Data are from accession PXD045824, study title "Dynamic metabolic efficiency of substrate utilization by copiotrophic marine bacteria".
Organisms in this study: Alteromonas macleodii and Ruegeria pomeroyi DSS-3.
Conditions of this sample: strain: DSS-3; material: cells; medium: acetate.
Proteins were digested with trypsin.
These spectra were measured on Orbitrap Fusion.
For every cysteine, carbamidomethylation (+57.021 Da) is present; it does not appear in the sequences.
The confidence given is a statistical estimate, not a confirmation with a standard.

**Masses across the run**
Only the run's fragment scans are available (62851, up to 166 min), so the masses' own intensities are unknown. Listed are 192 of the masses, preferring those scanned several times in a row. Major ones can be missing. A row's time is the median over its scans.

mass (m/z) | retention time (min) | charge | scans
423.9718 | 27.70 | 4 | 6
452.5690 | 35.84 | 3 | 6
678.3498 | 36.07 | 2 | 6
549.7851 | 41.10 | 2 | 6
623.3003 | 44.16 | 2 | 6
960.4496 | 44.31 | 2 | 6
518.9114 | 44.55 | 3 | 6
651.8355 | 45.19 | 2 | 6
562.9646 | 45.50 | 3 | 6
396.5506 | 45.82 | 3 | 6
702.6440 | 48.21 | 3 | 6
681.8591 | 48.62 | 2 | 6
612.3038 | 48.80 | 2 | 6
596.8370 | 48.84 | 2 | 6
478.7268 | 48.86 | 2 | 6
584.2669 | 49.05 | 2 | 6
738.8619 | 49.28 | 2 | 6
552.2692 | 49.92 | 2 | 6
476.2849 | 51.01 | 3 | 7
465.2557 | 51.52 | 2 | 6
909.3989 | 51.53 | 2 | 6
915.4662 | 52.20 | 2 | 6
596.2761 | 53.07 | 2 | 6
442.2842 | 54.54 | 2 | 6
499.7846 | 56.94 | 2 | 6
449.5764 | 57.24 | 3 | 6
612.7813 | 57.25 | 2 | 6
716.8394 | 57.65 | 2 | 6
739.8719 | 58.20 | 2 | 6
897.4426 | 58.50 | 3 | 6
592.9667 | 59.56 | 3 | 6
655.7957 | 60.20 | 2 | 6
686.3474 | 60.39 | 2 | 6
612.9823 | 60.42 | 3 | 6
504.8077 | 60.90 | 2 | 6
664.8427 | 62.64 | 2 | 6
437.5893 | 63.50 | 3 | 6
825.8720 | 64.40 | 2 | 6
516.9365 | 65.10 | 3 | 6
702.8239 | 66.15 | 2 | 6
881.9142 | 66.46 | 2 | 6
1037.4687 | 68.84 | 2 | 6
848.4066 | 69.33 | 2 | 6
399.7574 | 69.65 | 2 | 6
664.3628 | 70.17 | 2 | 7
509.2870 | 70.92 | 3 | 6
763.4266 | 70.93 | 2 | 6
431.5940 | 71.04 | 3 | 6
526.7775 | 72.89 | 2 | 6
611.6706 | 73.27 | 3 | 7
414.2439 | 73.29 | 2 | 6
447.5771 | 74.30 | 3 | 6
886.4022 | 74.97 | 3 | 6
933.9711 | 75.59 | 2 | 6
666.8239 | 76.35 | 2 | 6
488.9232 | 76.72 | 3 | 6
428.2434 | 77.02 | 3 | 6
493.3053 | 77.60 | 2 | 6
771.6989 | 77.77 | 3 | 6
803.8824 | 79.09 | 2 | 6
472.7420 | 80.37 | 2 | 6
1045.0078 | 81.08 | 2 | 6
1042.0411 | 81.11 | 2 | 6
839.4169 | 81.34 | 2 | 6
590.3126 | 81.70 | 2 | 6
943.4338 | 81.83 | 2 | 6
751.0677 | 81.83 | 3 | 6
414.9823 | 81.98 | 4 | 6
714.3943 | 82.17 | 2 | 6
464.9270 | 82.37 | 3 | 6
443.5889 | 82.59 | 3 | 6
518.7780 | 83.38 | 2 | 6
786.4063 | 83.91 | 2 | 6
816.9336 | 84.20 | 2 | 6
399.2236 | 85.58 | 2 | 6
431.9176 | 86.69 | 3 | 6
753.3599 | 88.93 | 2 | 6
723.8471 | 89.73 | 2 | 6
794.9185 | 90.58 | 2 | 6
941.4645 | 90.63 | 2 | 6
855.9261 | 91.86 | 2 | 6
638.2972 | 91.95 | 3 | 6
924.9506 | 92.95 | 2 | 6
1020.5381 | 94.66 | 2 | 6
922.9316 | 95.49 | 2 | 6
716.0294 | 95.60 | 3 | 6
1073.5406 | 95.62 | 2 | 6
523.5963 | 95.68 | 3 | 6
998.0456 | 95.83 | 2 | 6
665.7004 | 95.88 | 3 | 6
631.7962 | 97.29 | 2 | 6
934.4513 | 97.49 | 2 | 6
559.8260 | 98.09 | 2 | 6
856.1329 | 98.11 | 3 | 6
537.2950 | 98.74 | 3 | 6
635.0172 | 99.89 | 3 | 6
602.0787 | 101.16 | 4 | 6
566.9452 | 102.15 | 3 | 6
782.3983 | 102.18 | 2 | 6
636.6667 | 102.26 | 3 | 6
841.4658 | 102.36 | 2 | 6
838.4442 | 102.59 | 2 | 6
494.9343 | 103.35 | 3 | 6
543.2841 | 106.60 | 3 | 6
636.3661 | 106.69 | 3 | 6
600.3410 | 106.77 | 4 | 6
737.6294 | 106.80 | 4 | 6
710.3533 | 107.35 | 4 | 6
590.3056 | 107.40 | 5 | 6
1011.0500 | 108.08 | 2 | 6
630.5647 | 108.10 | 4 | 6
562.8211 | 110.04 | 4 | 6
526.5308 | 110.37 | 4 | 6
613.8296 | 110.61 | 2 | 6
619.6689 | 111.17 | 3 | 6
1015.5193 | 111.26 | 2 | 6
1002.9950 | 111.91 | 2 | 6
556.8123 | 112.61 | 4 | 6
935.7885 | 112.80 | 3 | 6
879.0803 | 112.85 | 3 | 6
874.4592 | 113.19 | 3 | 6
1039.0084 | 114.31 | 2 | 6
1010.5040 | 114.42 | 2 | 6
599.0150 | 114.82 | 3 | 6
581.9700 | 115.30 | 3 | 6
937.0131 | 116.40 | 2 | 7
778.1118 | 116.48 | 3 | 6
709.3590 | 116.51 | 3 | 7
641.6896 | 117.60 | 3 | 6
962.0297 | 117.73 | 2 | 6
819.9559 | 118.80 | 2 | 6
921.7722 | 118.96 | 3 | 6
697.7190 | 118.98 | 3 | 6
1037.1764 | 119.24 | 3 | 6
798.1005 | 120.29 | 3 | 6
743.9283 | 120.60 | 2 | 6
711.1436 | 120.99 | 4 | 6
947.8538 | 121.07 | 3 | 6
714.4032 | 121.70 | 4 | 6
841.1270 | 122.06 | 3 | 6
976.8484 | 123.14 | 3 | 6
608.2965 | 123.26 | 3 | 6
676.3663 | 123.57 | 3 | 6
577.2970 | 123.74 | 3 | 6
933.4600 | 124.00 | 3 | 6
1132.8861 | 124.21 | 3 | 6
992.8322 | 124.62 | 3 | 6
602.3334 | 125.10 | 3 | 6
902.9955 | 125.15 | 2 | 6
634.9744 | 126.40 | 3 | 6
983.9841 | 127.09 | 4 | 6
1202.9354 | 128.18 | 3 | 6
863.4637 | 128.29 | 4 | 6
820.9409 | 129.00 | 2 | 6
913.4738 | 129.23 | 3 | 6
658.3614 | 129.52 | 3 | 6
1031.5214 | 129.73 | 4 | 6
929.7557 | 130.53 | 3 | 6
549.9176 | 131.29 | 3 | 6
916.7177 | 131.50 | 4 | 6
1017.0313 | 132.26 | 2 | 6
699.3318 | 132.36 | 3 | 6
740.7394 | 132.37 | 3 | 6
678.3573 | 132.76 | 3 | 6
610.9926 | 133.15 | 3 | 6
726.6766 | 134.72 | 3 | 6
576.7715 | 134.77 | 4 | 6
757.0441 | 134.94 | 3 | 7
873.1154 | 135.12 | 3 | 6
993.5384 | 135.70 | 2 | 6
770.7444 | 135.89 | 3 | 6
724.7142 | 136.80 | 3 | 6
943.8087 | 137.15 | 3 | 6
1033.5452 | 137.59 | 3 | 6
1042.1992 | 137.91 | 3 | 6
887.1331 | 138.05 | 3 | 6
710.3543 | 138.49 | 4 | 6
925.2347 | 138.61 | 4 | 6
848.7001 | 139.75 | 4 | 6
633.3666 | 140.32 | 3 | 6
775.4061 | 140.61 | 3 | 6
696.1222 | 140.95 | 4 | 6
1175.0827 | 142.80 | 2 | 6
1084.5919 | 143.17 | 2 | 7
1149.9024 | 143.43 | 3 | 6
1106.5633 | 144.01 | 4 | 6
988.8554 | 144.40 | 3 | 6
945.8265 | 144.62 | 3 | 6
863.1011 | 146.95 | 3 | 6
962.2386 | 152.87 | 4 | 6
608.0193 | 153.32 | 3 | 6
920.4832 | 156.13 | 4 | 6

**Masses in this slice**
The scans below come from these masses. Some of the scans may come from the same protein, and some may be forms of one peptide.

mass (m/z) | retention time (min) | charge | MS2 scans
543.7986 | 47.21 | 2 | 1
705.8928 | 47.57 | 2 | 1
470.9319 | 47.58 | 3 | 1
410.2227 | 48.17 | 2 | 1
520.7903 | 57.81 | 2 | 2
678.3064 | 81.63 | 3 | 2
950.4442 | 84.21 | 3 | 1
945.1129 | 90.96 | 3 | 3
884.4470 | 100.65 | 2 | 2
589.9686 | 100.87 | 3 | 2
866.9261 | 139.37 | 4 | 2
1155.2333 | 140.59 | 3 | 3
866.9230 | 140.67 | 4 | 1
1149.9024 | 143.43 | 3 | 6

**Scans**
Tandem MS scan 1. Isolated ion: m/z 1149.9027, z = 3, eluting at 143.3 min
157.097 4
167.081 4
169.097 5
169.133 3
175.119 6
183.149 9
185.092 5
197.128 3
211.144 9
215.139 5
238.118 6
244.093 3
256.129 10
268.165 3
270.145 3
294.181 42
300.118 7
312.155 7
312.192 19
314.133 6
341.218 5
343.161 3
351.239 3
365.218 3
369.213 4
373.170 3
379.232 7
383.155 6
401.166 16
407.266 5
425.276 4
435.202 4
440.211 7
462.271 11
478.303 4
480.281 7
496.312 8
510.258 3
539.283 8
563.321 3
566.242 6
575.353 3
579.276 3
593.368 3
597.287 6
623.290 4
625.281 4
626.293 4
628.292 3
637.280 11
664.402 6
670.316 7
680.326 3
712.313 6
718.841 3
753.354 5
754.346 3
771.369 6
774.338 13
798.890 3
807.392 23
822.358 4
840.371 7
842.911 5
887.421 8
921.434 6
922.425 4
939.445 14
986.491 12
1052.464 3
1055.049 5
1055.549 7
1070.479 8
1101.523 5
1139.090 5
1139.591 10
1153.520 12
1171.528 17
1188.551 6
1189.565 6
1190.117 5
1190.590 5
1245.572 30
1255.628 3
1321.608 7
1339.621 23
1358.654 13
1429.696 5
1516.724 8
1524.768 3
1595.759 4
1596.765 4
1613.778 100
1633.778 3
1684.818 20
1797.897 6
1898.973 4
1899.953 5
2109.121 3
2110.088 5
Candidate sequences:
#1 SPDTPVDQVMTPAPLTLAPSAIGSDVLHAMMER [0.98]
From: Nucleotidyltransferase/CBS/cyclic nucleotide-binding domain protein (SPO1809, Q5LSF9)
Assignments: 1613.778 = y15 | 294.181 = PLT-H2O internal | 1245.572 = y11 | 807.392 = y15++ | 1339.621 = b13 | 1684.818 = y16 | 312.192 = PLT internal | 1171.528 = b11 | 401.166 = b4 | 939.445 = b9 | 1358.654 = y12 | 774.338 = y6 | 986.491 = y8 | 1153.520 = b11-H2O | 637.280 = y5 | 256.129 = APS internal | 1139.591 = y22++ iso1 | 183.149 = PL-CO internal | 211.144 = PL internal | 539.283 = PVDQV internal | 1070.479 = b10 | 496.312 = PLTLA internal | 1516.724 = y14 | 887.421 = y7 | 440.211 = PVDQ internal | 379.232 = PAPL internal | 1055.549 = y20++ iso1 | 300.118 = b3 | 840.371 = b8 | 1321.608 = b13-H2O | 480.281 = PAPLT internal | 312.155 = PVD internal | 597.287 = b6 | 238.118 = APS-H2O internal | 566.242 = y4 | 1188.551 = y10 | 712.313 = b7 | 1797.897 = y17 | 175.119 = y1 | 383.155 = b4-H2O | 921.434 = b9-H2O | 314.133 = PDT internal | 842.911 = y16++ | 185.092 = b2 | 1101.523 = y9 | 1139.090 = y22++ | 169.097 = PA internal | 1429.696 = y13 | 1055.049 = y20++ | 215.139 = LT internal | 1596.765 = y15-NH3 | 822.358 = b8-H2O | 435.202 = y3 | 425.276 = PLTL internal | 369.213 = LAPS internal | 1595.759 = y15-H2O | 625.281 = PDTPVD internal | 623.290 = y11++ | 157.097 = a2 | 167.081 = b2-H2O | 1052.464 = b10-H2O | 593.368 = PAPLTL internal | 270.145 = TPA internal | 373.170 = a4 | 343.161 = VDQ internal | 1633.778 = b16-NH3 | 197.128 = PV internal | 510.258 = PDTPV internal | 169.133 = PV-CO internal | 244.093 = DQ internal | 579.276 = b6-H2O

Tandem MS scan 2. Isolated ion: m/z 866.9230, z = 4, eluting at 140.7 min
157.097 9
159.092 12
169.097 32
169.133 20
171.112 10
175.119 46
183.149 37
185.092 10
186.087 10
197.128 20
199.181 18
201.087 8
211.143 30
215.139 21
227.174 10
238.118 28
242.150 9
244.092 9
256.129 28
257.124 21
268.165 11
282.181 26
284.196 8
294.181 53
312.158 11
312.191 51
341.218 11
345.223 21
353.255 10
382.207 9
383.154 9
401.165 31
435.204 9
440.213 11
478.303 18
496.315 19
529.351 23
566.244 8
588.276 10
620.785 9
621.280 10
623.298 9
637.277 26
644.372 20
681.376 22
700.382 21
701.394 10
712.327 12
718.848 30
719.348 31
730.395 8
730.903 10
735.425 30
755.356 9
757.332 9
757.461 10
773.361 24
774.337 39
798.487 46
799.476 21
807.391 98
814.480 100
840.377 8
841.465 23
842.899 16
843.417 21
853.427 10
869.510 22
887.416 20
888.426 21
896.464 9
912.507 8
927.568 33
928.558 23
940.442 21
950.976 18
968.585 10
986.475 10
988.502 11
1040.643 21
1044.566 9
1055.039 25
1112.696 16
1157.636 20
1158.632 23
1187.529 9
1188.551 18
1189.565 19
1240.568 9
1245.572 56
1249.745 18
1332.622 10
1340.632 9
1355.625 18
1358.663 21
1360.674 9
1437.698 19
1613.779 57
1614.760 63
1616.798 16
Candidate sequences:
#1 SPDTPVDQVM(ox)TPAPLTLAPSAIGSDVLHAMMER selected as M+1 [0.95]
From: Nucleotidyltransferase/CBS/cyclic nucleotide-binding domain protein (SPO1809, Q5LSF9)
Assignments: 807.391 = y15++ | 1613.779 = y15 | 1245.572 = y11 | 294.181 = PLT-H2O internal | 312.191 = PLT internal | 175.119 = y1 | 774.337 = y6 | 401.165 = b4 | 238.118 = APS-H2O internal | 256.129 = APS internal | 282.181 = APL internal | 637.277 = y5 | 1055.039 = y20++ | 1358.663 = y12 | 888.426 = y7 iso1 | 887.416 = y7 | 496.315 = PLTLA internal | 1355.625 = b13 | 1188.551 = y10 | 842.899 = y16++ | 712.327 = b7 | 312.158 = PVD internal | 440.213 = PVDQ internal | 185.092 = b2 | 986.475 = y8 | 435.204 = y3 | 242.150 = AIG internal | 383.154 = b4-H2O | 157.097 = a2 | 623.298 = y11++ | 1340.632 = y12-H2O | 1187.529 = b11 | 566.244 = y4 | 840.377 = b8

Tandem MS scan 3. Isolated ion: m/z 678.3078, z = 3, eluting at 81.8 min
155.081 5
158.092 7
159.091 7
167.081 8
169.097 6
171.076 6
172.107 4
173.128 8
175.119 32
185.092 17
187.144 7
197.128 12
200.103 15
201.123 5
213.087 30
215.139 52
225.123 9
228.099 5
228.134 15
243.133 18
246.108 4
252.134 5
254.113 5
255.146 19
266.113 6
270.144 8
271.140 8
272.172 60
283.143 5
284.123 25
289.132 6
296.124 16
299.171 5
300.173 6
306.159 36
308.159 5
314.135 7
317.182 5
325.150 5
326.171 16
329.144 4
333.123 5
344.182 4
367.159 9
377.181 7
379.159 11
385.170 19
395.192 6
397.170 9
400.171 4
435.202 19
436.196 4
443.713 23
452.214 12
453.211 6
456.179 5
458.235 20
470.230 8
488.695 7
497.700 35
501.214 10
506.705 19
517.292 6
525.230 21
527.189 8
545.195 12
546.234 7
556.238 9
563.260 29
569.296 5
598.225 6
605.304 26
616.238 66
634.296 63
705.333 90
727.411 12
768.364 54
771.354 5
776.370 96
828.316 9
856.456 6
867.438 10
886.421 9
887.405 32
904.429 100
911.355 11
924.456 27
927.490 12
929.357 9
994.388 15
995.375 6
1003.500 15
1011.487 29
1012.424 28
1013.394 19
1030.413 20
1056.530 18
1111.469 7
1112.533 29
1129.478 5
Candidate sequences:
#1 DPATCAPDTTVQAAAQEMR [0.99]
From: Nucleotidyltransferase/CBS/cyclic nucleotide-binding domain protein (SPO1809, Q5LSF9)
Assignments: 904.429 = y8 | 776.370 = y7 | 705.333 = y6 | 616.238 = b6 | 634.296 = y5 | 306.159 = y2 | 175.119 = y1 | 887.405 = y8-NH3 | 213.087 = b2 | 563.260 = y4 | 284.123 = b3 | 443.713 = y8-H2O++ | 1030.413 = b10 | 435.202 = y3 | 385.170 = b4 | 185.092 = a2 | 296.124 = PDT-H2O internal | 228.134 = VQ internal | 200.103 = QA internal | 1003.500 = y9 | 911.355 = b9-H2O | 501.214 = PATCA internal | 929.357 = b9 | 886.421 = y8-H2O | 828.316 = b8 | 367.159 = b4-H2O | 271.140 = QAA internal | 173.128 = TV-CO internal | 527.189 = b5-H2O | 270.144 = PAT internal | 314.135 = PDT internal | 158.092 = y1-NH3 | 546.234 = y4-NH3 | 1111.469 = b11-H2O | 598.225 = b6-H2O | 289.132 = y2-NH3 | 169.097 = PA internal | 266.113 = b3-H2O | 299.171 = VQA internal | 1129.478 = b11 | 201.123 = TV internal | 252.134 = PAT-H2O internal | 333.123 = ATC internal | 329.144 = AQE internal | 172.107 = QA-CO internal
Likely co-fragmented peptide: ELTSGVYFGEPR/2 at m/z 677.83, with 243.133 = b2 | 272.172 = y2 | 344.182 = b3 | 458.235 = y4 | 605.304 = y5 | 768.364 = y6 | 867.438 = y7 | 924.456 = y8 | 1011.487 = y9 | 1112.533 = y10

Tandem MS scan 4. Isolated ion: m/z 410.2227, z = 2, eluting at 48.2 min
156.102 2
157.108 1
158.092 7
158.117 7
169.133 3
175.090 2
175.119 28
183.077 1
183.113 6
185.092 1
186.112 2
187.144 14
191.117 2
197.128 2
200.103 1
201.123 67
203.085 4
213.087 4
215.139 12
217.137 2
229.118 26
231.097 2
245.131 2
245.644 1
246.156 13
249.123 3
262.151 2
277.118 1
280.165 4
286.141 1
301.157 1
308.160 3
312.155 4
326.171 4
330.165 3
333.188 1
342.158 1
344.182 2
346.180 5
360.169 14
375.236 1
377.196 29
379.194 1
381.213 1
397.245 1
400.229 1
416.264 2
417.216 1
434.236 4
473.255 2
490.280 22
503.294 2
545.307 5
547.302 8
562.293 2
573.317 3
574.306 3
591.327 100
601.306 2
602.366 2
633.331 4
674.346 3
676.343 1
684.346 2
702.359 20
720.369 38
Candidate sequences:
#1 VETLMAR [0.99]
From: Nucleotidyltransferase/CBS/cyclic nucleotide-binding domain protein (SPO1809, Q5LSF9)
Assignments: 591.327 = y5 | 201.123 = a2 | 720.369 = y6 | 377.196 = y3 | 175.119 = y1 | 229.118 = b2 | 490.280 = y4 | 702.359 = y6-H2O | 187.144 = TL-CO internal | 360.169 = y3-NH3 | 246.156 = y2 | 215.139 = TL internal | 158.092 = y1-NH3 | 346.180 = TLM internal | 326.171 = ETL-H2O internal | 312.155 = b3-H2O | 203.085 = MA internal | 213.087 = ET-H2O internal | 330.165 = b3 | 574.306 = y5-NH3 | 573.317 = y5-H2O | 344.182 = ETL internal | 175.090 = MA-CO internal | 245.131 = LM internal | 197.128 = TL-H2O internal | 231.097 = ET internal | 217.137 = LM-CO internal | 473.255 = y4-NH3 | 417.216 = TLMA internal | 157.108 = y1-H2O | 245.644 = y4++

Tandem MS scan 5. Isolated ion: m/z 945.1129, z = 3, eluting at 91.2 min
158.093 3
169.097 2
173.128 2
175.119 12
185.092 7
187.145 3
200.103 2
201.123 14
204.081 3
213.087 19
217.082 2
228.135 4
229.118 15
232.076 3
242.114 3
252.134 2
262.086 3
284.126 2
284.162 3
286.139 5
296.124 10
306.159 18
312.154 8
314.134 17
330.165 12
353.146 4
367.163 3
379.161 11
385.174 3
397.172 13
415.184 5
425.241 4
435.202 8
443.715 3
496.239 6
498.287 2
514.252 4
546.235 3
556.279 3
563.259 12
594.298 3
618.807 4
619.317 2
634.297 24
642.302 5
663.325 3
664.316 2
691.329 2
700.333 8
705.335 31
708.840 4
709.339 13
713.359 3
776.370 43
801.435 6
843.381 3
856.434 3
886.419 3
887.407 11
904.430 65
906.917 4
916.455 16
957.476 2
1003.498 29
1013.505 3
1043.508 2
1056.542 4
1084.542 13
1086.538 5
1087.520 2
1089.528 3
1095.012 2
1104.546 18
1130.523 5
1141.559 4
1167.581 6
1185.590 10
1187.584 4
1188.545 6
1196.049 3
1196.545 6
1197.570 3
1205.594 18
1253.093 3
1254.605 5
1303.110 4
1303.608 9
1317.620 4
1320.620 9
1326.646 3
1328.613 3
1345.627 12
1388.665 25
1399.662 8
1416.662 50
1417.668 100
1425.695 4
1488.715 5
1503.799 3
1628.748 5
Against scan 3, the neutral mass is about 800.42 Da heavier. The peaks in common include that scan's y2, y3, y4, y5, y6, y7, y8 and y9. Moved by the same mass: scan 3's b2 to 1013.505 (b9 here), b3 to 1084.542 (b10 here), b4 to 1185.590 (b11 here), b6 to 1416.662 (b13 here), b8 to 1628.748 (b15 here).
Candidate sequences:
#1 VETLMARDPATCAPDTTVQAAAQEMR [0.99]
From: Nucleotidyltransferase/CBS/cyclic nucleotide-binding domain protein (SPO1809, Q5LSF9)
Assignments: 1417.668 = y13 | 904.430 = y8 | 1416.662 = b13 | 776.370 = y7 | 705.335 = y6 | 1003.498 = y9 | 1388.665 = a13 | 634.297 = y5 | 213.087 = DP internal | 1104.546 = y10 | 306.159 = y2 | 1205.594 = y11 | 314.134 = PDT internal | 916.455 = b8 | 229.118 = b2 | 201.123 = a2 | 1084.542 = b10 | 709.339 = y13++ | 563.259 = y4 | 330.165 = b3 | 175.119 = y1 | 1345.627 = b12 | 887.407 = y8-NH3 | 296.124 = PDT-H2O internal | 1185.590 = b11 | 1303.608 = y24++ iso1 | 1320.620 = y12 | 435.202 = y3 | 312.154 = b3-H2O | 185.092 = DP-CO internal | 801.435 = b7 | 1196.545 = y22++ iso1 | 1167.581 = b11-H2O | 1488.715 = y14 | 415.184 = PDTT internal | 1130.523 = y21++ | 1086.538 = y10-H2O | 1628.748 = b15 | 1187.584 = y11-H2O | 1317.620 = a12 | 425.241 = b4-H2O | 1303.110 = y24++ | 906.917 = b17-H2O++ | 228.135 = VQ internal | 514.252 = PDTTV internal | 708.840 = b13++ | 443.715 = y8-H2O++ | 232.076 = CA internal | 158.093 = y1-NH3 | 262.086 = TC internal | 385.174 = DPAT internal | 594.298 = y11-H2O++ | 1196.049 = y22++ | 886.419 = y8-H2O | 546.235 = y4-NH3 | 204.081 = CA-CO internal | 1013.505 = b9 | 556.279 = b5-H2O | 284.126 = DPA internal | 169.097 = PA internal | 1087.520 = y10-NH3 | 1095.012 = y20++ | 664.316 = b12-H2O++ | 200.103 = QA internal | 217.082 = DT internal

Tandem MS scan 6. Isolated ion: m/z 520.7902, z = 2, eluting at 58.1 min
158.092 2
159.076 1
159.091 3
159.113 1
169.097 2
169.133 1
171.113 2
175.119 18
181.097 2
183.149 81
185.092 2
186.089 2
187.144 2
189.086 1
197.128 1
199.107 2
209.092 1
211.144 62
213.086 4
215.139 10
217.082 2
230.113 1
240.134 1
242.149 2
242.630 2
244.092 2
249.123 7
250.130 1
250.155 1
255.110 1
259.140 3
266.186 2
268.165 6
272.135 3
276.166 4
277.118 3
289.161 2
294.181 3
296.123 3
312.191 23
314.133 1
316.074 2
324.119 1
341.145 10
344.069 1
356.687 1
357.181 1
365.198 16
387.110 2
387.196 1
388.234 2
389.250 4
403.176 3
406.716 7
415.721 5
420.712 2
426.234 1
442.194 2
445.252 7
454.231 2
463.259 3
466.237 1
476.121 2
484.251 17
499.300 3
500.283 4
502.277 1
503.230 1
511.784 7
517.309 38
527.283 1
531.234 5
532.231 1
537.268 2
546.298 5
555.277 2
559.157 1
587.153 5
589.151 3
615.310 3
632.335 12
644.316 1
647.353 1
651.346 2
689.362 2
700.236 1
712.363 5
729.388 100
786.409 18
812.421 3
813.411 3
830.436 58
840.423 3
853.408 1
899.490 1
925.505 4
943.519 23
Candidate sequences:
#1 PLTPDQITR [0.99]
From: Nucleotidyltransferase/CBS/cyclic nucleotide-binding domain protein (SPO1809, Q5LSF9)
Assignments: 729.388 = y6 | 183.149 = a2 | 211.144 = b2 | 830.436 = y7 | 517.309 = y4 | 312.191 = b3 | 943.519 = y8 | 175.119 = y1 | 365.198 = y6++ | 632.335 = y5 | 215.139 = LT internal | 341.145 = PDQ internal | 406.716 = y7-H2O++ | 511.784 = precursor-H2O++ | 415.721 = y7++ | 712.363 = y6-NH3 | 276.166 = y2 | 389.250 = y3 | 213.086 = PD internal | 925.505 = y8-H2O | 500.283 = y4-NH3 | 813.411 = y7-NH3 | 463.259 = y8-H2O++ | 615.310 = y5-NH3 | 499.300 = y4-H2O | 294.181 = b3-H2O | 259.140 = y2-NH3 | 296.123 = TPD-H2O internal | 812.421 = y7-H2O | 158.092 = y1-NH3 | 454.231 = PDQI internal | 442.194 = TPDQ internal | 171.113 = TP-CO internal | 555.277 = PDQIT internal | 181.097 = TP-H2O internal | 244.092 = DQ internal | 187.144 = LT-CO internal | 185.092 = PD-CO internal | 242.149 = QI internal | 199.107 = TP internal | 314.133 = TPD internal | 356.687 = y6-NH3++ | 250.155 = y4-H2O++ | 197.128 = LT-H2O internal

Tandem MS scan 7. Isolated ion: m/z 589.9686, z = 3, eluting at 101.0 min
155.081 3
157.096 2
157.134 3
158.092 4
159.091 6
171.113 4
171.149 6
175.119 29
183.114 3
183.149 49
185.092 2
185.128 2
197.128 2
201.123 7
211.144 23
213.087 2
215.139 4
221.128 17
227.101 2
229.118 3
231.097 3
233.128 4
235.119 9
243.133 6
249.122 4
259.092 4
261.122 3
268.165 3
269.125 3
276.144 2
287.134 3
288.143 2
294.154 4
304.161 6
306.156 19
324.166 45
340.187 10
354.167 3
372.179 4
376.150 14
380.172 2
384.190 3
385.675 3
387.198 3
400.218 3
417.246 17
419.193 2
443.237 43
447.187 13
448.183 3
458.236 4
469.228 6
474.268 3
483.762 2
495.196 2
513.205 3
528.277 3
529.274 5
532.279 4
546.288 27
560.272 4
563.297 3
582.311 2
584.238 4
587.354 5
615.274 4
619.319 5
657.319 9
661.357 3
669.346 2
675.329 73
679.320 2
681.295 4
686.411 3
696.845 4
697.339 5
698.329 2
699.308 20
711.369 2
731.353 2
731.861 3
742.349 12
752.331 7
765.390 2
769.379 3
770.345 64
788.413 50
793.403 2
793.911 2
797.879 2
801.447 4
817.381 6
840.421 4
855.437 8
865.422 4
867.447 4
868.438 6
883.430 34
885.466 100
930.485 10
Candidate sequences:
#1 SVHPYDALPLEELER [0.99]
From: Nucleotidyltransferase/CBS/cyclic nucleotide-binding domain protein (SPO1809, Q5LSF9)
Assignments: 885.466 = y7 | 675.329 = y5 | 770.345 = b7 | 788.413 = y6 | 183.149 = LP-CO internal | 324.166 = b3 | 443.237 = y7++ | 883.430 = b8 | 175.119 = y1 | 546.288 = y4 | 211.144 = LP internal | 699.308 = b6 | 306.156 = b3-H2O | 417.246 = y3 | 376.150 = PYD internal | 447.187 = PYDA internal | 742.349 = a7 | 340.187 = PLE internal | 657.319 = y5-H2O | 235.119 = HP internal | 855.437 = a8 | 752.331 = b7-H2O | 304.161 = y2 | 243.133 = LE internal | 469.228 = PLEE internal | 868.438 = y7-NH3 | 372.179 = LEE internal | 259.092 = EE internal | 865.422 = b8-H2O | 215.139 = LE-CO internal | 233.128 = PY-CO internal | 681.295 = b6-H2O | 158.092 = y1-NH3 | 560.272 = PYDAL internal | 867.447 = y7-H2O | 528.277 = y4-H2O | 287.134 = y2-NH3 | 513.205 = HPYD internal | 400.218 = y3-NH3 | 157.134 = AL-CO internal | 385.675 = b7++ | 261.122 = PY internal | 354.167 = LEE-H2O internal | 231.097 = EE-CO internal | 582.311 = PLEEL internal | 185.128 = AL internal

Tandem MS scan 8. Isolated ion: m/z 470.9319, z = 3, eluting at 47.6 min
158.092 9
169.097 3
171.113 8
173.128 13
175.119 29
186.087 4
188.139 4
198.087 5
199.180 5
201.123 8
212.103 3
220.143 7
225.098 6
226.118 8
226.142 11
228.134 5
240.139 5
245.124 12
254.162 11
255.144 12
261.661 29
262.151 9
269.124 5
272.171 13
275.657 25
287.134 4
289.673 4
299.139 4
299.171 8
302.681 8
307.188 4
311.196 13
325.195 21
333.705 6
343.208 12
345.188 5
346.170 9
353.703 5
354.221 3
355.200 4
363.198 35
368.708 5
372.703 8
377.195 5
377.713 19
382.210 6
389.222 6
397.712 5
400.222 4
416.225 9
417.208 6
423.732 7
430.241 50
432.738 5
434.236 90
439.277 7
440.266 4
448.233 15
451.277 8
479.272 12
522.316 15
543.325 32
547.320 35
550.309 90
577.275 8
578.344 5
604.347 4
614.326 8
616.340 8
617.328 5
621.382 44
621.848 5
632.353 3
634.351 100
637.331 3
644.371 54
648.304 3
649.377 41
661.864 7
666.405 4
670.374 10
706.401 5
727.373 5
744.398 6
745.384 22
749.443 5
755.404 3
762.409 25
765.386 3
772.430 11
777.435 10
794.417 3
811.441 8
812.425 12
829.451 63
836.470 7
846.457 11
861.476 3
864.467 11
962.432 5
Candidate sequences:
#1 APRPQVQSLATSR [0.99]
From: Nucleotidyltransferase/CBS/cyclic nucleotide-binding domain protein (SPO1809, Q5LSF9)
Assignments: 634.351 = y6 | 434.236 = y4 | 550.309 = b5 | 621.382 = a6 | 649.377 = b6 | 547.320 = y5 | 363.198 = y3 | 175.119 = y1 | 275.657 = b5++ | 762.409 = y7 | 745.384 = y7-NH3 | 325.195 = b3 | 522.316 = a5 | 173.128 = SL-CO internal | 479.272 = PRPQ internal | 245.124 = y2-NH3 | 254.162 = PR internal | 864.467 = b8 | 846.457 = b8-H2O | 777.435 = b7 | 670.374 = y12++ | 158.092 = y1-NH3 | 262.151 = y2 | 346.170 = y3-NH3 | 416.225 = y4-H2O | 226.118 = PQ internal | 201.123 = SL internal | 372.703 = y7-H2O++ | 616.340 = y6-H2O | 661.864 = y12-NH3++ | 836.470 = a8 | 423.732 = b8-H2O++ | 389.222 = b7++ | 417.208 = y4-NH3 | 744.398 = y7-H2O | 621.848 = y11++ | 617.328 = y6-NH3 | 578.344 = PRPQV internal | 228.134 = QV internal | 432.738 = b8++ | 345.188 = y3-H2O | 749.443 = a7 | 706.401 = PRPQVQ internal | 307.188 = b3-H2O | 169.097 = b2 | 861.476 = y8 | 632.353 = b6-NH3
Likely co-fragmented peptide: LLSHGEQAEAAMR/3 at m/z 471.57, with 377.195 = y3 | 448.233 = y4 | 577.275 = y5 | 637.331 = b6 | 765.386 = b7 | 962.432 = y9

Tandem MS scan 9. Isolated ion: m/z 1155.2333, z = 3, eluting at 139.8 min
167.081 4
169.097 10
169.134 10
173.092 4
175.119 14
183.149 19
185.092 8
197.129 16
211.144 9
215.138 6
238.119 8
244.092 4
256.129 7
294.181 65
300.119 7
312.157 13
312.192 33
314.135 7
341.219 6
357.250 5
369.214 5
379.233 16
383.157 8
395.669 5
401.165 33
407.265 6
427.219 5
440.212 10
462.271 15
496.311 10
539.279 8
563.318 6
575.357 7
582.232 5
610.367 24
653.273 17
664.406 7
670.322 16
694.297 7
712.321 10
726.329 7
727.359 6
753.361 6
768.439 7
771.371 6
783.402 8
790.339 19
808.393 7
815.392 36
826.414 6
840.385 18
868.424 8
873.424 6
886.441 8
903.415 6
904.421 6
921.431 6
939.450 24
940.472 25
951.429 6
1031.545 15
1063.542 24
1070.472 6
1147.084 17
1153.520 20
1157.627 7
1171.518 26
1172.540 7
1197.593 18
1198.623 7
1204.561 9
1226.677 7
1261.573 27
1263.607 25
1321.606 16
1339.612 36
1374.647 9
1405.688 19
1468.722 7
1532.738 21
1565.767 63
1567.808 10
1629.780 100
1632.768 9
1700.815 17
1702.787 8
Compared with scan 1, the neutral mass is about 15.99 Da heavier. The peaks in common include scan 1's b4, b7, b8, b9, b10, b11, b13 and y1. Moved by the same mass: that scan's y4 to 582.232, y5 to 653.273, y6 to 790.339, y7 to 903.415, y10 to 1204.561.
Candidate sequences:
#1 SPDTPVDQVMTPAPLTLAPSAIGSDVLHAMM(ox)ER [0.50]
#2 SPDTPVDQVMTPAPLTLAPSAIGSDVLHAM(ox)MER [0.45]
From: Nucleotidyltransferase/CBS/cyclic nucleotide-binding domain protein (SPO1809, Q5LSF9)
Assignments for the first candidate: 1629.780 = y15 | 294.181 = PLT-H2O internal | 1565.767 = y15-CH4SO | 815.392 = y15++ | 1339.612 = b13 | 312.192 = PLT internal | 401.165 = b4 | 1261.573 = y11 | 1171.518 = b11 | 939.450 = b9 | 1532.738 = y14 | 1153.520 = b11-H2O | 790.339 = y6 | 183.149 = PL-CO internal | 840.385 = b8 | 1197.593 = y23++ | 1147.084 = y22++ | 1700.815 = y16 | 653.273 = y5 | 670.322 = PVDQVM internal | 197.129 = PV internal | 1321.606 = b13-H2O | 379.233 = PAPL internal | 175.119 = y1 | 312.157 = PVD internal | 169.097 = PA internal | 169.134 = PV-CO internal | 712.321 = b7 | 496.311 = PLTLA internal | 440.212 = PVDQ internal | 211.144 = PL internal | 1632.768 = b16-H2O | 1374.647 = y12 | 1204.561 = y10 | 238.119 = APS-H2O internal | 383.157 = b4-H2O | 539.279 = PVDQV internal | 185.092 = b2 | 314.135 = PDT internal | 1468.722 = y14-CH4SO | 256.129 = APS internal | 694.297 = b7-H2O | 300.119 = b3 | 904.421 = y7 iso1 | 1070.472 = b10 | 921.431 = b9-H2O | 215.138 = LT internal | 903.415 = y7 | 582.232 = y4 | 395.669 = y6++ | 369.214 = LAPS internal | 244.092 = DQ internal | 167.081 = b2-H2O

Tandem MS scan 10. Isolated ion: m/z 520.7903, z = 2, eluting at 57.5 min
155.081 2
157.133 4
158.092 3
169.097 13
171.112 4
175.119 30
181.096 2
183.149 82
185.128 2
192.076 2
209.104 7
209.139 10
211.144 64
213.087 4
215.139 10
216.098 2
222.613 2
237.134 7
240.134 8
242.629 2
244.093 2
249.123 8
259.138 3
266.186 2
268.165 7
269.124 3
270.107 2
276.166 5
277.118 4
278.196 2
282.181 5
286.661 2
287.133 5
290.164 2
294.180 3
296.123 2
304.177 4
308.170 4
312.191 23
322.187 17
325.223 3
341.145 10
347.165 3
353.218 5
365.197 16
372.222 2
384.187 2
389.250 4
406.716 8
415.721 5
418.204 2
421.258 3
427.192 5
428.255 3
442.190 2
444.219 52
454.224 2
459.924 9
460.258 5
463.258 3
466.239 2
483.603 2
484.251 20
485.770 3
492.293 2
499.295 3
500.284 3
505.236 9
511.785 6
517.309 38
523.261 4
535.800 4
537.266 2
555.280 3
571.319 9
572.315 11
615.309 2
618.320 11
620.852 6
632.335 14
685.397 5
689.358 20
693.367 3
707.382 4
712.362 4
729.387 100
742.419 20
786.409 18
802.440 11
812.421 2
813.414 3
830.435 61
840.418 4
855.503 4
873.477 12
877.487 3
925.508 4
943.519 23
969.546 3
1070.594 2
The same precursor as scan 6. The peaks in common include that scan's y3, y4, y5, y6, y6++, y7, y7++ and y8.
Candidate sequences:
#1 PLTPDQITR [0.99]
From: Nucleotidyltransferase/CBS/cyclic nucleotide-binding domain protein (SPO1809, Q5LSF9)
Assignments: 729.387 = y6 | 183.149 = a2 | 211.144 = b2 | 830.435 = y7 | 517.309 = y4 | 175.119 = y1 | 943.519 = y8 | 312.191 = b3 | 365.197 = y6++ | 632.335 = y5 | 341.145 = PDQ internal | 215.139 = LT internal | 406.716 = y7-H2O++ | 511.785 = precursor-H2O++ | 415.721 = y7++ | 276.166 = y2 | 389.250 = y3 | 712.362 = y6-NH3 | 925.508 = y8-H2O | 213.087 = PD internal | 463.258 = y8-H2O++ | 499.295 = y4-H2O | 158.092 = y1-NH3 | 500.284 = y4-NH3 | 813.414 = y7-NH3 | 555.280 = PDQIT internal | 259.138 = y2-NH3 | 294.180 = b3-H2O | 615.309 = y5-NH3 | 216.098 = DQ-CO internal | 812.421 = y7-H2O | 372.222 = y3-NH3 | 244.093 = DQ internal | 442.190 = TPDQ internal
Likely co-fragmented peptide: APALALSGGER/2 at m/z 521.29, with 169.097 = b2 | 240.134 = b3 | 353.218 = b4 | 418.204 = y4 | 505.236 = y5 | 618.320 = y6 | 689.358 = y7 | 802.440 = y8 | 873.477 = y9

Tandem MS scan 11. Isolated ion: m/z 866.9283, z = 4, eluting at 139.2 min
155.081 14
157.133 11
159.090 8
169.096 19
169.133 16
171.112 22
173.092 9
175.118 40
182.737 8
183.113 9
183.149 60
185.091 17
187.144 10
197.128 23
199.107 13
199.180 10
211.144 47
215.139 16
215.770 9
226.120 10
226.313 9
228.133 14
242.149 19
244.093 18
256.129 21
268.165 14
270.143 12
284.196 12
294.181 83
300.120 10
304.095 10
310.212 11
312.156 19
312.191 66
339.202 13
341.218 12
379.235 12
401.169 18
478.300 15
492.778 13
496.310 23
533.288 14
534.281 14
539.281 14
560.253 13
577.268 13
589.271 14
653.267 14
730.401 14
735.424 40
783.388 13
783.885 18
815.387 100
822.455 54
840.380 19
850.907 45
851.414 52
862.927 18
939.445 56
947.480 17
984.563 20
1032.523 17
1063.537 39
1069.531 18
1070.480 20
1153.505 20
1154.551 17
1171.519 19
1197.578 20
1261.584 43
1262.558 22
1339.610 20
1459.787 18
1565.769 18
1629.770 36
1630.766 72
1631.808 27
Candidate sequences:
#1 SPDTPVDQVMTPAPLTLAPSAIGSDVLHAM(ox)MER selected as M+1 [0.50]
#2 SPDTPVDQVMTPAPLTLAPSAIGSDVLHAMM(ox)ER selected as M+1 [0.40]
From: Nucleotidyltransferase/CBS/cyclic nucleotide-binding domain protein (SPO1809, Q5LSF9)
Assignments for the first candidate: 815.387 = y15++ | 294.181 = PLT-H2O internal | 1630.766 = y15 iso1 | 312.191 = PLT internal | 939.445 = b9 | 851.414 = y16++ iso1 | 850.907 = y16++ | 1261.584 = y11 | 175.118 = y1 | 1629.770 = y15 | 1631.808 = y31-NH3++ | 496.310 = PLTLA internal | 256.129 = APS internal | 1339.610 = b13 | 1070.480 = b10 | 1153.505 = b11-H2O | 1171.519 = b11 | 312.156 = PVD internal | 242.149 = AIG internal | 840.380 = b8 | 401.169 = b4 | 783.885 = y15-CH4SO++ iso1 | 1565.769 = y15-CH4SO | 185.091 = b2 | 539.281 = PVDQV internal | 589.271 = y5-CH4SO | 653.267 = y5 | 783.388 = y15-CH4SO++ | 270.143 = TPA internal | 379.235 = PAPL internal | 300.120 = b3

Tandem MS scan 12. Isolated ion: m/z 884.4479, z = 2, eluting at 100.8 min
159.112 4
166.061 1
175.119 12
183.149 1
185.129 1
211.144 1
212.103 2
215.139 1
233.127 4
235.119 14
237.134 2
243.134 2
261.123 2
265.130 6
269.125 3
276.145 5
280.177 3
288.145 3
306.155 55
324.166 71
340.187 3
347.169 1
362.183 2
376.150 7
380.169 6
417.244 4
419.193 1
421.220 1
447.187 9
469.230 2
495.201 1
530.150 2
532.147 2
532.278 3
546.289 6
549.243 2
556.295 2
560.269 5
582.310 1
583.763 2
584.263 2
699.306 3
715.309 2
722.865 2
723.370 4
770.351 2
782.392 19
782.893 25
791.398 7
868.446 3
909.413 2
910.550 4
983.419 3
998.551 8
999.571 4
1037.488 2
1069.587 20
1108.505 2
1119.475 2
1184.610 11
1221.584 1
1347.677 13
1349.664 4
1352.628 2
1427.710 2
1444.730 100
Same neutral mass as scan 7, at another charge and at about the same time. Recurring here: that scan's b3, b6, b7, y1, y3 and y4.
Candidate sequences:
#1 SVHPYDALPLEELER [0.99]
From: Nucleotidyltransferase/CBS/cyclic nucleotide-binding domain protein (SPO1809, Q5LSF9)
Assignments: 1444.730 = y12 | 324.166 = b3 | 306.155 = b3-H2O | 782.893 = y13-H2O++ iso1 | 1069.587 = y9 | 782.392 = y13-H2O++ | 235.119 = HP internal | 1347.677 = y11 | 175.119 = y1 | 1184.610 = y10 | 447.187 = PYDA internal | 998.551 = y8 | 376.150 = PYD internal | 791.398 = y13++ | 546.289 = y4 | 560.269 = PYDAL internal | 233.127 = PY-CO internal | 417.244 = y3 | 159.112 = a2 | 699.306 = b6 | 868.446 = y7-NH3 | 340.187 = PLE internal | 261.123 = PY internal | 469.230 = PLEE internal | 1427.710 = y12-NH3 | 770.351 = b7 | 243.134 = LE internal | 722.865 = y12++ | 237.134 = VH internal | 185.129 = AL internal | 183.149 = LP-CO internal | 211.144 = LP internal | 582.310 = PLEEL internal | 215.139 = LE-CO internal | 421.220 = b4

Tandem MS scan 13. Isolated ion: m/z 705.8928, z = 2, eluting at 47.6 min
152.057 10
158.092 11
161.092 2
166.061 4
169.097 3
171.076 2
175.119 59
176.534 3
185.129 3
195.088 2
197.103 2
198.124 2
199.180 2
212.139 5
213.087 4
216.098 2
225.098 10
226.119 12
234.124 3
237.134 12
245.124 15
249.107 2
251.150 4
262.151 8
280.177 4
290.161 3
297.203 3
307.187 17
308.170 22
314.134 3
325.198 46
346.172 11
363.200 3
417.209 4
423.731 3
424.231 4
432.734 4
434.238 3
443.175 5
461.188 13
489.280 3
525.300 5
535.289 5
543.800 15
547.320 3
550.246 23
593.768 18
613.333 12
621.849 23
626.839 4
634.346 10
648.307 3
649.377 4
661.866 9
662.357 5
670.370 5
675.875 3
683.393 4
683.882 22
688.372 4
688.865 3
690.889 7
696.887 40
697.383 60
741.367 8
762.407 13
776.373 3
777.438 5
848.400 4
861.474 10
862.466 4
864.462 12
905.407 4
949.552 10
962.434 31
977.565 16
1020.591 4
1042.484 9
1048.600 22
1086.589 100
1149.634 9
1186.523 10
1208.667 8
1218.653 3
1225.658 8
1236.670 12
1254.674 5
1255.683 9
Same neutral mass as scan 8, at another charge and at about the same time. Recurring here: that scan's y3, y4, y5, y6, y7, y8, y11++ and y12++.
Candidate sequences:
#1 APRPQVQSLATSR [0.99]
From: Nucleotidyltransferase/CBS/cyclic nucleotide-binding domain protein (SPO1809, Q5LSF9)
Assignments: 1086.589 = y10 | 697.383 = precursor-NH3++ | 175.119 = y1 | 325.198 = b3 | 696.887 = precursor-H2O++ | 621.849 = y11++ | 1048.600 = b10 | 308.170 = b3-NH3 | 307.187 = b3-H2O | 977.565 = b9 | 543.800 = y10++ | 245.124 = y2-NH3 | 762.407 = y7 | 864.462 = b8 | 1236.670 = b12 | 613.333 = y11-NH3++ | 226.119 = PQ internal | 158.092 = y1-NH3 | 346.172 = y3-NH3 | 861.474 = y8 | 634.346 = y6 | 949.552 = a9 | 1149.634 = b11 | 661.866 = y12-NH3++ | 1225.658 = y11-NH3 | 262.151 = y2 | 1208.667 = a12 | 670.370 = y12++ | 777.438 = b7 | 535.289 = y10-NH3++ | 1020.591 = a10 | 417.209 = y4-NH3 | 424.231 = b8-NH3++ | 432.734 = b8++ | 649.377 = b6 | 1218.653 = b12-H2O | 423.731 = b8-H2O++ | 434.238 = y4 | 297.203 = a3 | 547.320 = y5 | 169.097 = b2 | 489.280 = b9++ | 185.129 = LA internal | 363.200 = y3 | 216.098 = QS internal | 198.124 = PQ-CO internal

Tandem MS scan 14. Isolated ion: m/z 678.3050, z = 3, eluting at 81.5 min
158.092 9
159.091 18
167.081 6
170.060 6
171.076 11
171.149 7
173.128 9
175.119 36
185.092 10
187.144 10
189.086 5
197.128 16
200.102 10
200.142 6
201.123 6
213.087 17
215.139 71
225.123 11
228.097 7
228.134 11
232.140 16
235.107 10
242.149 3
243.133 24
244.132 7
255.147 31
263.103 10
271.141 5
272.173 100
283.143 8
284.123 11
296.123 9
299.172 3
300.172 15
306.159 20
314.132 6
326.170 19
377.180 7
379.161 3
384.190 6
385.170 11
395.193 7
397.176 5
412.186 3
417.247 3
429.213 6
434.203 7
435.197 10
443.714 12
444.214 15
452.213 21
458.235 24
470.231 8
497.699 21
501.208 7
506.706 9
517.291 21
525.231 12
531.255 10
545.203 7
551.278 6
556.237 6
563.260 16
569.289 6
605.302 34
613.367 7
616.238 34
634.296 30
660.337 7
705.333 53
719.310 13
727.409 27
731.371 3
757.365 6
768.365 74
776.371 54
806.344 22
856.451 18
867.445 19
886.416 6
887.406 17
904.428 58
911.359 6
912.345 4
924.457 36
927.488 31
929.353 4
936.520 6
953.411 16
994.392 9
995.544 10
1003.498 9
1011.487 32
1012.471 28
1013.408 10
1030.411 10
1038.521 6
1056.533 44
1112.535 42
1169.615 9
Same precursor as scan 3 and at about the same time. Recurring here: scan 3's y2, y3, y4, y5, y6, y7, y8 and y9.
Candidate sequences:
#1 DPATCAPDTTVQAAAQEMR [0.99]
From: Nucleotidyltransferase/CBS/cyclic nucleotide-binding domain protein (SPO1809, Q5LSF9)
Assignments: 904.428 = y8 | 776.371 = y7 | 705.333 = y6 | 175.119 = y1 | 616.238 = b6 | 634.296 = y5 | 306.159 = y2 | 213.087 = b2 | 887.406 = y8-NH3 | 563.260 = y4 | 443.714 = y8-H2O++ | 284.123 = b3 | 385.170 = b4 | 185.092 = a2 | 435.197 = y3 | 1030.411 = b10 | 296.123 = PDT-H2O internal | 1003.498 = y9 | 158.092 = y1-NH3 | 545.203 = b5 | 501.208 = PATCA internal | 911.359 = b9-H2O | 886.416 = y8-H2O | 314.132 = PDT internal | 271.141 = QAA internal | 299.172 = VQA internal
Likely co-fragmented peptide: ELTSGVYFGEPR/2 at m/z 677.83, with 243.133 = b2 | 272.173 = y2 | 458.235 = y4 | 605.302 = y5 | 768.365 = y6 | 924.457 = y8 | 1011.487 = y9 | 1112.535 = y10

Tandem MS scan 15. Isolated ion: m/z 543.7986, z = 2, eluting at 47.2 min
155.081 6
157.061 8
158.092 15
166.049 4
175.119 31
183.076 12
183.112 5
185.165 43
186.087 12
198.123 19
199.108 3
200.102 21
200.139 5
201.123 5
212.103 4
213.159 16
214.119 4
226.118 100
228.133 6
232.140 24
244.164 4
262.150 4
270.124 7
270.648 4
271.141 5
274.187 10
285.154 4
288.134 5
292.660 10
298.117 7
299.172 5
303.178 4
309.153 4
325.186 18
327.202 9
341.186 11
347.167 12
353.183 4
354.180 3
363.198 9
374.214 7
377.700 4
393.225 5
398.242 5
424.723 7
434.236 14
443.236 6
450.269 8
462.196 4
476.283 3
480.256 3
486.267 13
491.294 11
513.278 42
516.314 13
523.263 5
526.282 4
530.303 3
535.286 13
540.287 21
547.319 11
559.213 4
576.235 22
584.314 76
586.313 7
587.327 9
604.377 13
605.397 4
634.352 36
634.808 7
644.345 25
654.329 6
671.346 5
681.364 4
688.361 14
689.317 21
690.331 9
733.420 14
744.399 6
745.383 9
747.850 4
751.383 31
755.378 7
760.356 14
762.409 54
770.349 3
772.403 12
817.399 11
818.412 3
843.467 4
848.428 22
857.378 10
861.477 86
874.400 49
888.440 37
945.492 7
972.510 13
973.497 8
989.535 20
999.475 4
Compared with scan 13, this peptide measures about 324.19 Da lighter. The peaks in common include scan 13's y1, y2, y3, y4, y5, y6, y7 and y8. Shifted by that mass: scan 13's b6 to 325.186 (b3 here).
Candidate sequences:
#1 PQVQSLATSR [0.99]
From: Nucleotidyltransferase/CBS/cyclic nucleotide-binding domain protein (SPO1809, Q5LSF9)
Assignments: 226.118 = b2 | 861.477 = y8 | 762.409 = y7 | 634.352 = y6 | 175.119 = y1 | 989.535 = y9 | 198.123 = a2 | 325.186 = b3 | 158.092 = y1-NH3 | 434.236 = y4 | 972.510 = y9-NH3 | 486.267 = y9-H2O++ | 535.286 = precursor-NH3++ | 547.319 = y5 | 745.383 = y7-NH3 | 363.198 = y3 | 744.399 = y7-H2O | 262.150 = y2 | 843.467 = y8-H2O

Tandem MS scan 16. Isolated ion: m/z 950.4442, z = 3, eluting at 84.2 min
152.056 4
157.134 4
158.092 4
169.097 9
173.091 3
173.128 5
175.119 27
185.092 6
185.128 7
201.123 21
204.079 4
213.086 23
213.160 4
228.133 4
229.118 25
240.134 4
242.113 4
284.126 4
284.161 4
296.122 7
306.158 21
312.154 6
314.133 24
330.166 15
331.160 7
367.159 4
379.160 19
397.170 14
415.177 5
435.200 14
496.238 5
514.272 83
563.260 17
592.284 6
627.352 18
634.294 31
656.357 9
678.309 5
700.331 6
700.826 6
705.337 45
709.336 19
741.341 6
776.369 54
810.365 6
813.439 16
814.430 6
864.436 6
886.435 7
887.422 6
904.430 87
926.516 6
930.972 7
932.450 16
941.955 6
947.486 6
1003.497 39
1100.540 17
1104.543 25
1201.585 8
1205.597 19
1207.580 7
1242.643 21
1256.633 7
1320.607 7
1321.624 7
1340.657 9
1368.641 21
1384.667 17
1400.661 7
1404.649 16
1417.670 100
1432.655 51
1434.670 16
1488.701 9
Relative to scan 5, the neutral mass is about 15.99 Da heavier. Shared peaks include that scan's y8, y9, y10, y11, y12, y13, y13++ and y14. Shifted by that mass: that scan's b8 to 932.450, b10 to 1100.540, b11 to 1201.585, b13 to 1432.655.
Candidate sequences:
#1 VETLM(ox)ARDPATCAPDTTVQAAAQEMR [0.99]
From: Nucleotidyltransferase/CBS/cyclic nucleotide-binding domain protein (SPO1809, Q5LSF9)
Assignments: 1417.670 = y13 | 904.430 = y8 | 776.369 = y7 | 1432.655 = b13 | 705.337 = y6 | 1003.497 = y9 | 634.294 = y5 | 175.119 = y1 | 1104.543 = y10 | 229.118 = b2 | 314.133 = PDT internal | 213.086 = DP internal | 306.158 = y2 | 201.123 = a2 | 709.336 = y13++ | 1205.597 = y11 | 563.260 = y4 | 1100.540 = b10 | 932.450 = b8 | 1404.649 = a13 | 330.166 = b3 | 435.200 = y3 | 169.097 = PA internal | 1488.701 = y14 | 1201.585 = b11 | 1320.607 = y12 | 1400.661 = y13-NH3 | 296.122 = PDT-H2O internal | 312.154 = b3-H2O | 700.826 = y13-NH3++ | 700.331 = y13-H2O++ | 592.284 = b11-H2O++ | 185.092 = DP-CO internal | 284.126 = DPA internal | 228.133 = VQ internal | 158.092 = y1-NH3 | 173.091 = AT internal

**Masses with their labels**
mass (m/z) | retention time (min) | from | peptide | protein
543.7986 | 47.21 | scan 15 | PQVQSLATSR | Nucleotidyltransferase/CBS/cyclic nucleotide-binding domain protein (Q5LSF9)
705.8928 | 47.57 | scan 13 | APRPQVQSLATSR | Nucleotidyltransferase/CBS/cyclic nucleotide-binding domain protein (Q5LSF9)
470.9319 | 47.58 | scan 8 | APRPQVQSLATSR | Nucleotidyltransferase/CBS/cyclic nucleotide-binding domain protein (Q5LSF9)
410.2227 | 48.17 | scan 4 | VETLMAR | Nucleotidyltransferase/CBS/cyclic nucleotide-binding domain protein (Q5LSF9)
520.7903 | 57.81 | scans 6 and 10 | PLTPDQITR | Nucleotidyltransferase/CBS/cyclic nucleotide-binding domain protein (Q5LSF9)
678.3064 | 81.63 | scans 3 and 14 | DPATCAPDTTVQAAAQEMR | Nucleotidyltransferase/CBS/cyclic nucleotide-binding domain protein (Q5LSF9)
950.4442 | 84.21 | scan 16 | VETLM(ox)ARDPATCAPDTTVQAAAQEMR | Nucleotidyltransferase/CBS/cyclic nucleotide-binding domain protein (Q5LSF9)
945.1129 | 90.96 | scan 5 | VETLMARDPATCAPDTTVQAAAQEMR | Nucleotidyltransferase/CBS/cyclic nucleotide-binding domain protein (Q5LSF9)
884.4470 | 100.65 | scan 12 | SVHPYDALPLEELER | Nucleotidyltransferase/CBS/cyclic nucleotide-binding domain protein (Q5LSF9)
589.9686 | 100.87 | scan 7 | SVHPYDALPLEELER | Nucleotidyltransferase/CBS/cyclic nucleotide-binding domain protein (Q5LSF9)
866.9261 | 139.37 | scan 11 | SPDTPVDQVMTPAPLTLAPSAIGSDVLHAM(ox)MER selected as M+1 (site uncertain) | Nucleotidyltransferase/CBS/cyclic nucleotide-binding domain protein (Q5LSF9)
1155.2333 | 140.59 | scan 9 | SPDTPVDQVMTPAPLTLAPSAIGSDVLHAMM(ox)ER (site uncertain) | Nucleotidyltransferase/CBS/cyclic nucleotide-binding domain protein (Q5LSF9)
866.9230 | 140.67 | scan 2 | SPDTPVDQVM(ox)TPAPLTLAPSAIGSDVLHAMMER selected as M+1 | Nucleotidyltransferase/CBS/cyclic nucleotide-binding domain protein (Q5LSF9)
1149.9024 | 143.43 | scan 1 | SPDTPVDQVMTPAPLTLAPSAIGSDVLHAMMER | Nucleotidyltransferase/CBS/cyclic nucleotide-binding domain protein (Q5LSF9)

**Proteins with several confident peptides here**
- Scans 1, 2, 3, 4, 5, 6, 7, 8, 9, 10, 11, 12, 13, 14, 15 and 16: 8 peptides of Nucleotidyltransferase/CBS/cyclic nucleotide-binding domain protein (SPO1809, Q5LSF9). These scans cover residues 2-10, 14-28, 131-169 and 203-235 of its 607 residues.